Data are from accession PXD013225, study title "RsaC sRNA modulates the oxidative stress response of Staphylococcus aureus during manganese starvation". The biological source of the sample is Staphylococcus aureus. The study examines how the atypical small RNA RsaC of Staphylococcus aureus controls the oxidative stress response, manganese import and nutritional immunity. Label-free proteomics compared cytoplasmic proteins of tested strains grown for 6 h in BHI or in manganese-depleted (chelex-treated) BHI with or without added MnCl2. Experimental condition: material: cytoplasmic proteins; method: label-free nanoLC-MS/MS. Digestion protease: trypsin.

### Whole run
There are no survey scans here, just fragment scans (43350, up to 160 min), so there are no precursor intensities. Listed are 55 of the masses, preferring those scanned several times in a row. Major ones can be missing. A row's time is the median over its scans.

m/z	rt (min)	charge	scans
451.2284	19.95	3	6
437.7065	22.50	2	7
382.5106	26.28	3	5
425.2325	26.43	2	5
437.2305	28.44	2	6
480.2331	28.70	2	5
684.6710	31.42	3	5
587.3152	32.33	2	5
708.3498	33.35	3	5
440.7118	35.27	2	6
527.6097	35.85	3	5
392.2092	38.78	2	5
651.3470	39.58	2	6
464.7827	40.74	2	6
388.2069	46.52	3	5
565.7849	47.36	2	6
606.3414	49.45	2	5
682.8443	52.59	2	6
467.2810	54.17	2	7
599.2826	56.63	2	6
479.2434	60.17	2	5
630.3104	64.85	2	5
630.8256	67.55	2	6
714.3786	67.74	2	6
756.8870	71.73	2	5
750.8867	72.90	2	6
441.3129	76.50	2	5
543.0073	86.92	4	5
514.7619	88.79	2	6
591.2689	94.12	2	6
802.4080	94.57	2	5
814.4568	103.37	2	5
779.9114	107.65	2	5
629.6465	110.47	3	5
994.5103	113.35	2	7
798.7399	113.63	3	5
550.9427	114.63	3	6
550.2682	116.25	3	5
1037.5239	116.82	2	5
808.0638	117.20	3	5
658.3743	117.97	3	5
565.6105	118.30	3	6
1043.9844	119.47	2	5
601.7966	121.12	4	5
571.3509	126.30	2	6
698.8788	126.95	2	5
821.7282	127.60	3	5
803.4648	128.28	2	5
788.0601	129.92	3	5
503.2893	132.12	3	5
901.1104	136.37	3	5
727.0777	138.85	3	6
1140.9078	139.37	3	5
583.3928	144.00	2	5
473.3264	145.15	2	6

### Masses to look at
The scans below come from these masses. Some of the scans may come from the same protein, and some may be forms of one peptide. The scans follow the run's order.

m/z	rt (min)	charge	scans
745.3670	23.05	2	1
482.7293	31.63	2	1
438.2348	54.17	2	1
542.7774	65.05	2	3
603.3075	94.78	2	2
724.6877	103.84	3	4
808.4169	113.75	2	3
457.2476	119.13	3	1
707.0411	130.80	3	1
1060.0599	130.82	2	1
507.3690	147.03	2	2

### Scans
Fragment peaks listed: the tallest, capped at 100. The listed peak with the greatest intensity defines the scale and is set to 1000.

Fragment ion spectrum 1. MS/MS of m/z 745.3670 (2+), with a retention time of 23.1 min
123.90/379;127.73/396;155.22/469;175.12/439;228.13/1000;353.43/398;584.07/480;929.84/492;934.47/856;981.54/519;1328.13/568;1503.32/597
Labelled peaks: 228.13 -> b2; 934.47 -> y8; 175.12 -> y1
ID: VQEAQANTESEKR - 60%
From: Sensor protein kinase WalK (walK, Q9RDT3), if the peptide is right

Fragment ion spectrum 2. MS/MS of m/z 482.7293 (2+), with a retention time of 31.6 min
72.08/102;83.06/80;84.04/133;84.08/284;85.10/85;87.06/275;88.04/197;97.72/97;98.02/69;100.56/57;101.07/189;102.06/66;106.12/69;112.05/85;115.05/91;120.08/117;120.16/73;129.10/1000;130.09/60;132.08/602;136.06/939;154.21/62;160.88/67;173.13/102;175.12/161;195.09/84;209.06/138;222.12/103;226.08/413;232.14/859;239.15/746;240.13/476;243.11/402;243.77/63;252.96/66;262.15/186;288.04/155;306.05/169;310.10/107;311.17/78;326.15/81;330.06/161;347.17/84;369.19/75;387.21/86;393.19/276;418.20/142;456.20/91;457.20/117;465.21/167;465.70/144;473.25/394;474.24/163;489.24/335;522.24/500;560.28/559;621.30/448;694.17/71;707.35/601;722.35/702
Labelled peaks: 722.35 -> y6; 522.24 -> y4; 621.30 -> y5; 226.08 -> b2-NH3; 243.11 -> b2; 393.19 -> y3; 87.06 -> a1; 101.07 -> imm Q; 262.15 -> y2; 175.12 -> y1; 84.04 -> imm E-H2O; 72.08 -> imm V; 326.15 -> b3-H2O; 102.06 -> imm E
ID: NQTVEMSR - 99%
From: Sensor protein kinase WalK (walK, Q9RDT3)
Probably co-isolated: QKFAAADGR, charge 2, m/z 482.25; its peaks: 232.14 -> y2; 347.17 -> y3; 418.20 -> y4; 489.24 -> y5; 560.28 -> y6; 707.35 -> y7

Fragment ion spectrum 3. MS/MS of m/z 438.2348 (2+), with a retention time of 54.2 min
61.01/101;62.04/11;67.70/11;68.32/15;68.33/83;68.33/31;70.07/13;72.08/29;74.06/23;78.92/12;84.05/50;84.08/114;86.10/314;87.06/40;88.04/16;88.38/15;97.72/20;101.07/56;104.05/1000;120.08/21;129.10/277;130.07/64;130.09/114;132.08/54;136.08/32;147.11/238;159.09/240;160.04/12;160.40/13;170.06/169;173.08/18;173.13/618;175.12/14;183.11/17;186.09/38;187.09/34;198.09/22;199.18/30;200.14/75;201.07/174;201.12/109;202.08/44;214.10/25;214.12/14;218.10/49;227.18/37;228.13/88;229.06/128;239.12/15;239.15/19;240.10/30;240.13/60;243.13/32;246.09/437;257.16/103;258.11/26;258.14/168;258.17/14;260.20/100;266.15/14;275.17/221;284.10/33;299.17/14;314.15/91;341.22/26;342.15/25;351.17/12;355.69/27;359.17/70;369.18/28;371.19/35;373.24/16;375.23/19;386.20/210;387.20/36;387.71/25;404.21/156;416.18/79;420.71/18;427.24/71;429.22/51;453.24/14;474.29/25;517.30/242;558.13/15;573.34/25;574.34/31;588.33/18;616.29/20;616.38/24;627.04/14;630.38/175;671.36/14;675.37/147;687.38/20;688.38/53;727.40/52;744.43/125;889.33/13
Labelled peaks: 104.05 -> imm M; 246.09 -> b2; 86.10 -> imm L/I; 129.10 -> y1-H2O; 517.30 -> y4; 147.11 -> y1; 275.17 -> y2; 386.20 -> y3-H2O; 630.38 -> y5; 258.14 -> y2-NH3; 404.21 -> y3; 229.06 -> b2-NH3; 744.43 -> y6; 84.08 -> imm K-NH3; 130.09 -> y1-NH3; 257.16 -> y2-H2O; 228.13 -> int NI; 200.14 -> int NI-CO; 359.17 -> b3; 101.07 -> imm Q; 727.40 -> y6-NH3; 84.05 -> imm E-H2O; 218.10 -> a2; 87.06 -> imm N; 227.18 -> int II; 371.19 -> int IEQ; 243.13 -> int IE; 199.18 -> int II-CO; 240.10 -> int EQ-H2O; 258.11 -> int EQ; 341.22 -> int NII; 342.15 -> b3-NH3
ID: MNIIEQK - 99%
From: Aldehyde dehydrogenase (G6X74_06300, A0A6G4ZJT0)
Probably co-isolated: SLSNVDIK, charge 2, m/z 438.25; its peaks: 201.12 -> b2; 260.20 -> y2; 375.23 -> y3; 474.29 -> y4; 588.33 -> y5; 616.29 -> b6; 675.37 -> y6

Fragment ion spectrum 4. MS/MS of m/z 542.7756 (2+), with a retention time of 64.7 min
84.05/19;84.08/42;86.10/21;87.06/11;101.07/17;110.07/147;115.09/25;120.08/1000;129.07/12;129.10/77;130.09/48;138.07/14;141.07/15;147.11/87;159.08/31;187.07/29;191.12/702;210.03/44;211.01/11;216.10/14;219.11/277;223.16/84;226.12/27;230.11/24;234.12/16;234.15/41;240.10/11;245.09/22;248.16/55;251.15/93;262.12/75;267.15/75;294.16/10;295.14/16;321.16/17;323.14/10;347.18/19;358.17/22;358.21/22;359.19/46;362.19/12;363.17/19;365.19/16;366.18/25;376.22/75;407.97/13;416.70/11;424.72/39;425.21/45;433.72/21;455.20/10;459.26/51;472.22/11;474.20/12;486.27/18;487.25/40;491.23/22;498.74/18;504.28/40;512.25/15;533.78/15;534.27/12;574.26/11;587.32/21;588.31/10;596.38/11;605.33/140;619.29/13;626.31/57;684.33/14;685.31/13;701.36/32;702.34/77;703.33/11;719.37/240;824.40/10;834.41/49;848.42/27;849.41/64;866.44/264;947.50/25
Labelled peaks: 120.08 -> imm F; 191.12 -> a2; 219.11 -> b2; 866.44 -> y7; 719.37 -> y6; 605.33 -> y5; 147.11 -> y1; 702.34 -> y6-NH3; 129.10 -> y1-H2O; 267.15 -> int FF-CO; 262.12 -> int FN; 376.22 -> y3; 849.41 -> y7-NH3; 248.16 -> y2; 130.09 -> y1-NH3; 359.19 -> y3-NH3; 425.21 -> y7-NH3^2; 84.08 -> imm K-NH3; 504.28 -> y4; 487.25 -> y4-NH3; 424.72 -> y7-H2O^2; 701.36 -> y6-H2O; 848.42 -> y7-H2O; 366.18 -> b3; 230.11 -> int TQ; 491.23 -> int FNTQ; 358.21 -> y3-H2O; 587.32 -> y5-H2O; 433.72 -> y7^2; 363.17 -> int FNT; 84.05 -> imm Q-NH3; 486.27 -> y4-H2O; 498.74 -> y8-NH3^2; 101.07 -> imm Q; 234.12 -> int FN-CO; 295.14 -> int FF; 216.10 -> int NT; 472.22 -> int NTQQ; 87.06 -> imm N; 294.16 -> y5-H2O^2
ID: AFFNTQQTK - 99%
From: Aldehyde dehydrogenase (G6X74_06300, A0A6G4ZJT0)
Probably co-isolated: HLNFNPQSK, charge 2, m/z 542.78; its peaks: 234.15 -> y2; 251.15 -> b2; 365.19 -> b3; 459.26 -> y4; 626.31 -> b5; 834.41 -> y7; 947.50 -> y8

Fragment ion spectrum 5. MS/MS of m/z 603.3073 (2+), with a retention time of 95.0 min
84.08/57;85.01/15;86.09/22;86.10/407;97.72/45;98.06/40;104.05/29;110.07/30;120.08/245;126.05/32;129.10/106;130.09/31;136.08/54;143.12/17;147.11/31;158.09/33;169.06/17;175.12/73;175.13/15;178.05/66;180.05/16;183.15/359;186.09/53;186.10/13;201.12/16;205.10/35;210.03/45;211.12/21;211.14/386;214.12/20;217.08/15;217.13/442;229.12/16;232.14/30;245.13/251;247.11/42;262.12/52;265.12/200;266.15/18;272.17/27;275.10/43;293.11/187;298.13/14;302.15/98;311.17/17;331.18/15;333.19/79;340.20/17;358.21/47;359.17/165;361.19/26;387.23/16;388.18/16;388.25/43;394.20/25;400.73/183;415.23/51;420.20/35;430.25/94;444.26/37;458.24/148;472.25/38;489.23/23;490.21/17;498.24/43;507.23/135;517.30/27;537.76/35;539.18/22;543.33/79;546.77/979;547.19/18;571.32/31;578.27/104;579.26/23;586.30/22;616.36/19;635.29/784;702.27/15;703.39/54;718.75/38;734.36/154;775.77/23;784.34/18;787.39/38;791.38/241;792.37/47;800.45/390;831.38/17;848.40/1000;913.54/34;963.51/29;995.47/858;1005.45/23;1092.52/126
Labelled peaks: 848.40 -> y10; 546.77 -> y12^2; 995.47 -> y11; 635.29 -> y7; 217.13 -> int PF-CO; 86.10 -> imm L/I; 211.14 -> b2; 183.15 -> a2; 245.13 -> int PF; 120.08 -> imm F; 791.38 -> y9; 359.17 -> y8-NH3^2; 734.36 -> y8; 458.24 -> int PFGGV; 507.23 -> y5; 1092.52 -> y12; 578.27 -> y6; 302.15 -> int PFG; 543.33 -> a6; 175.12 -> y1; 262.12 -> int FGG; 415.23 -> b4; 358.21 -> b3; 498.24 -> y11^2; 472.25 -> b5; 444.26 -> a5; 420.20 -> y4; 205.10 -> int FG; 537.76 -> y12-H2O^2; 158.09 -> y1-NH3; 571.32 -> b6; 232.14 -> y2; 104.05 -> imm M; 361.19 -> int FGGV; 214.12 -> int GGV; 831.38 -> y10-NH3; 490.21 -> y5-NH3; 340.20 -> b3-H2O
ID: LPFGGVGASGMGR - 99%
From: Aldehyde dehydrogenase (G6X74_06300, A0A6G4ZJT0)

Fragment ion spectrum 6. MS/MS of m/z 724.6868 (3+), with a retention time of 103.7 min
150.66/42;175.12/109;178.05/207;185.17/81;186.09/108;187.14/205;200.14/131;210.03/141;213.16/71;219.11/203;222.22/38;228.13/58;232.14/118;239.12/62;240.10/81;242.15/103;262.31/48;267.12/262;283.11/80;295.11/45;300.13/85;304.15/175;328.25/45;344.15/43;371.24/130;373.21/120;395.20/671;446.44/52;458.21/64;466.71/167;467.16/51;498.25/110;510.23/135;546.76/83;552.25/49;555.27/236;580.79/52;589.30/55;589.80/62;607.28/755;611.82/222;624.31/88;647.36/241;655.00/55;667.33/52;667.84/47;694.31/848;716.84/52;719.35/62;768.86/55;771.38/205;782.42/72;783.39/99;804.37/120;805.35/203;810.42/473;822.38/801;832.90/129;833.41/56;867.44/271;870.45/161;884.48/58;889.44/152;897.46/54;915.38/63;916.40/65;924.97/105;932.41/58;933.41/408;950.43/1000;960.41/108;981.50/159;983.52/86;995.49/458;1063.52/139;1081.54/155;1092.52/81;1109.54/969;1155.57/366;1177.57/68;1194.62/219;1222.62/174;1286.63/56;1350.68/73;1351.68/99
Labelled peaks: 950.43 -> y8; 1109.54 -> b9; 694.31 -> y6; 822.38 -> y7; 607.28 -> y5; 395.20 -> y3; 810.42 -> b6; 995.49 -> b8; 933.41 -> y8-NH3; 867.44 -> b7; 647.36 -> b5; 555.27 -> b9^2; 611.82 -> b10^2; 1194.62 -> a10; 187.14 -> a2; 805.35 -> y7-NH3; 304.15 -> y5^2; 1222.62 -> b10; 466.71 -> y8-H2O^2; 1081.54 -> a9; 889.44 -> b15^2; 1063.52 -> y9; 510.23 -> y4; 200.14 -> int NI-CO; 371.24 -> b3; 804.37 -> y7-H2O; 232.14 -> y2; 498.25 -> b8^2; 175.12 -> y1; 186.09 -> int GQ; 242.15 -> int IQ; 783.39 -> b13^2; 1351.68 -> b11+i; 300.13 -> int GQN; 546.76 -> b9-NH3^2; 1092.52 -> b9-NH3; 1350.68 -> b11; 782.42 -> a6; 1177.57 -> y10; 932.41 -> y8-H2O; 228.13 -> int NI; 667.33 -> b11-NH3^2
ID: TLREFYGQNIQQSPDYGR - 99%
From: Aldehyde dehydrogenase (G6X74_06300, A0A6G4ZJT0)

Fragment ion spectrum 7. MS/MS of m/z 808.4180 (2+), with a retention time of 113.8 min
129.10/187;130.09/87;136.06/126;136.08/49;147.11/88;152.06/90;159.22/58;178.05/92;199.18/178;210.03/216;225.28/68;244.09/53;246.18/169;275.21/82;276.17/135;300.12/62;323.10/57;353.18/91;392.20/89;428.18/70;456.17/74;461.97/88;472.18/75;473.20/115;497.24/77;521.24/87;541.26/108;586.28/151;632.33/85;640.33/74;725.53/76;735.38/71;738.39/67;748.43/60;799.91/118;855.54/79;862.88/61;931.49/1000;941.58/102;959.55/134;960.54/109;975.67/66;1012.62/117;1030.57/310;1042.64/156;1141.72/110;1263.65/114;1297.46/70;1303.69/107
Labelled peaks: 931.49 -> y9; 1030.57 -> y10; 129.10 -> y1-H2O; 586.28 -> b6; 799.91 -> precursor-NH3^2; 473.20 -> b5; 392.20 -> y4; 147.11 -> y1; 130.09 -> y1-NH3; 521.24 -> y5; 456.17 -> b5-NH3; 735.38 -> y7
ID: AASENLVPVTLEMGGK - 90%
From: Aldehyde dehydrogenase (G6X74_06300, A0A6G4ZJT0)

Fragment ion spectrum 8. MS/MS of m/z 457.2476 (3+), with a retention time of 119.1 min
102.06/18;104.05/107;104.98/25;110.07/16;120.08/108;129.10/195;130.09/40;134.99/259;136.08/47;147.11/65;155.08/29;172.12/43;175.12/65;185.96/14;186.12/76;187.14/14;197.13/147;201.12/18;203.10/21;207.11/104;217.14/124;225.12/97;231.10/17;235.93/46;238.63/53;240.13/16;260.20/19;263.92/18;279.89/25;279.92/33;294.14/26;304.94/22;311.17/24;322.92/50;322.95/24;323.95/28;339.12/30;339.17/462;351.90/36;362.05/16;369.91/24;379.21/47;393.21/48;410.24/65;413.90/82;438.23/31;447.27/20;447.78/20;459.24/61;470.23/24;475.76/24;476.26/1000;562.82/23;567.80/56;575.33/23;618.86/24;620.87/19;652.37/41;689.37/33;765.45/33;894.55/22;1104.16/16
Labelled peaks: none
ID: no peptide assigned

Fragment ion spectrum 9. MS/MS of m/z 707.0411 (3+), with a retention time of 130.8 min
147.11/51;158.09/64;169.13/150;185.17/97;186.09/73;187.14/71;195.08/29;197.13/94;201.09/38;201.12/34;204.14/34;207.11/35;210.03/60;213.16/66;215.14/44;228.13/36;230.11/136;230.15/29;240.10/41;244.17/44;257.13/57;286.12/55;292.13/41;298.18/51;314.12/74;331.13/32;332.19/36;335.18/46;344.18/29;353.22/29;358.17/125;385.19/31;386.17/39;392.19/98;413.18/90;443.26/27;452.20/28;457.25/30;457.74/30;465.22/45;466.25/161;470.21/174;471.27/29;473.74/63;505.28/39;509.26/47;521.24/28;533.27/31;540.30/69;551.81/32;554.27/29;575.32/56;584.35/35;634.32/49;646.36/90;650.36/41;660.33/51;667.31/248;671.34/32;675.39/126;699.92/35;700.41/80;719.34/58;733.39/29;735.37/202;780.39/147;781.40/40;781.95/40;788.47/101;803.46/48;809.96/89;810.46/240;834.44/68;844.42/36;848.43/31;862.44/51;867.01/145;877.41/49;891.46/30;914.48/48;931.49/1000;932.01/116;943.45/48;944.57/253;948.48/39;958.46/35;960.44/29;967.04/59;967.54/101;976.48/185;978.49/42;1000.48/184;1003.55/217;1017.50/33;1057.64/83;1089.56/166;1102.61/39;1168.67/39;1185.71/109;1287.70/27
Against scan 7, this peptide measures about 503.28 Da heavier. The peaks in common include that scan's y1, y4, y5, y7 and y9. Moved by the same mass: scan 7's b5 to 976.48 (b9 here), b6 to 1089.56 (b10 here).
Labelled peaks: 931.49 -> y9; 735.37 -> y7; 976.48 -> b9; 1089.56 -> b10; 466.25 -> y9^2; 392.19 -> y4; 185.17 -> a2; 646.36 -> b6; 540.30 -> int PVTLE; 834.44 -> y8; 213.16 -> b2; 575.32 -> b5; 147.11 -> y1; 862.44 -> b8; 298.18 -> int PVT; 634.32 -> y6; 948.48 -> a9; 844.42 -> b8-H2O; 958.46 -> b9-H2O; 204.14 -> y2; 331.13 -> int SEN; 671.34 -> int PVTLEM; 457.25 -> y9-H2O^2; 344.18 -> int TLE; 733.39 -> b7; 521.24 -> y5
ID: IVYQAASENLVPVTLEMGGK - 99%
From: Aldehyde dehydrogenase (G6X74_06300, A0A6G4ZJT0)
Probably co-isolated: TQQIGVIGLAVMGK, charge 2, m/z 707.91; its peaks: 230.11 -> b2; 335.18 -> y3; 358.17 -> b3; 505.28 -> y5; 675.39 -> y7; 788.47 -> y8; 1057.64 -> y11; 1185.71 -> y12

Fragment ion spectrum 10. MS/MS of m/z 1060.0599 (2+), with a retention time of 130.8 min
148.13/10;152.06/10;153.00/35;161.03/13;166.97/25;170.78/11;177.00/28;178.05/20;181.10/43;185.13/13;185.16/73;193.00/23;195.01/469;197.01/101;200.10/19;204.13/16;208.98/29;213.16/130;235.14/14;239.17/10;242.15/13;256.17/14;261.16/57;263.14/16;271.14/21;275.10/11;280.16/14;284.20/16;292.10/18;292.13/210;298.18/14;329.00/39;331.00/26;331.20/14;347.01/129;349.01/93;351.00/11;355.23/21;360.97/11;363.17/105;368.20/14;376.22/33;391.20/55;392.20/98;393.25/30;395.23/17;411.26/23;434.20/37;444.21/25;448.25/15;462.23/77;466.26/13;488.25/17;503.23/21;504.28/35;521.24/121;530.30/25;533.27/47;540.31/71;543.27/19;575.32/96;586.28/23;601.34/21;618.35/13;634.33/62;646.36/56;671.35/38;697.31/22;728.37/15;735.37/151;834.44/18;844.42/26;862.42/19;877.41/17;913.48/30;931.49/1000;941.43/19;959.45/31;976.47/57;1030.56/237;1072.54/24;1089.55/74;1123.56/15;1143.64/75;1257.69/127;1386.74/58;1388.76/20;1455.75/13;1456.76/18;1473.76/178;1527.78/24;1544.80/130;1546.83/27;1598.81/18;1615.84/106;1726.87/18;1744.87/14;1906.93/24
Same neutral mass as scan 9, in a different charge state and at about the same time. Recurring here: that scan's b10, y2, y4, y5, y6, y7, y8 and y9.
Labelled peaks: 931.49 -> y9; 1030.56 -> y10; 292.13 -> int YQ; 1473.76 -> y14; 735.37 -> y7; 213.16 -> b2; 1544.80 -> y15; 1257.69 -> y12; 521.24 -> y5; 1615.84 -> y16; 363.17 -> int YQA; 392.20 -> y4; 575.32 -> b5; 462.23 -> int VYQA; 1143.64 -> y11; 1089.55 -> b10; 185.16 -> a2; 540.31 -> int PVTLE; 634.33 -> y6; 1386.74 -> y13; 261.16 -> y3; 976.47 -> b9; 646.36 -> b6; 391.20 -> int VYQ; 671.35 -> int PVTLEM; 434.20 -> int YQAA; 504.28 -> b4; 376.22 -> b3; 959.45 -> b9-NH3; 913.48 -> y9-H2O; 844.42 -> b8-H2O; 444.21 -> int SENL; 1527.78 -> y15-NH3; 411.26 -> int PVTL; 271.14 -> int QAA; 503.23 -> y5-H2O; 862.42 -> b8; 200.10 -> int QA; 1598.81 -> y16-NH3; 1456.76 -> y14-H2O+i; 834.44 -> y8; 1726.87 -> y17-NH3; 263.14 -> int VY; 204.13 -> y2; 235.14 -> int VY-CO; 1455.75 -> y14-H2O
ID: IVYQAASENLVPVTLEMGGK - 99%
From: Aldehyde dehydrogenase (G6X74_06300, A0A6G4ZJT0)

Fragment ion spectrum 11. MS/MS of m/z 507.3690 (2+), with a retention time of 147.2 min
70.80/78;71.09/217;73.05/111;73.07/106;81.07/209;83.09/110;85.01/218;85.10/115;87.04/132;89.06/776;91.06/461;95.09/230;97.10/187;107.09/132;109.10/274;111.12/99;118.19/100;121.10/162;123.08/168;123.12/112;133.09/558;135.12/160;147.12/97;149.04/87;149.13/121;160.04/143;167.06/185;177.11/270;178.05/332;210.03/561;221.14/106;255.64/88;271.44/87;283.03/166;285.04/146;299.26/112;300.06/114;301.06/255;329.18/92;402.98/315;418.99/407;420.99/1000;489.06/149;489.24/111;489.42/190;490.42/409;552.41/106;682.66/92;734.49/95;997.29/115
Labelled peaks: none
ID: no confident match

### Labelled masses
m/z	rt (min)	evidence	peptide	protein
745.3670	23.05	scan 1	VQEAQANTESEKR (uncertain)	walK, if the peptide is right
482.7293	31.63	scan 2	NQTVEMSR	walK
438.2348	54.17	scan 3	MNIIEQK	Aldehyde dehydrogenase (A0A6G4ZJT0)
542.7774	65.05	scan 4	AFFNTQQTK	Aldehyde dehydrogenase (A0A6G4ZJT0)
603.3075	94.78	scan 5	LPFGGVGASGMGR	Aldehyde dehydrogenase (A0A6G4ZJT0)
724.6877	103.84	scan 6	TLREFYGQNIQQSPDYGR	Aldehyde dehydrogenase (A0A6G4ZJT0)
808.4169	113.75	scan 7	AASENLVPVTLEMGGK	Aldehyde dehydrogenase (A0A6G4ZJT0)
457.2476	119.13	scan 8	unlabelled	-
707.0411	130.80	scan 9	IVYQAASENLVPVTLEMGGK	Aldehyde dehydrogenase (A0A6G4ZJT0)
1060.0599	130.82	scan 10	IVYQAASENLVPVTLEMGGK	Aldehyde dehydrogenase (A0A6G4ZJT0)
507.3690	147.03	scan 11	unlabelled	-

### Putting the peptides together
- Scans 3, 4, 5, 6, 7, 9 and 10: 6 peptides of Aldehyde dehydrogenase (G6X74_06300, A0A6G4ZJT0). These scans cover residues 1-7, 13-21, 195-214, 267-284 and 402-414 of its 459 residues.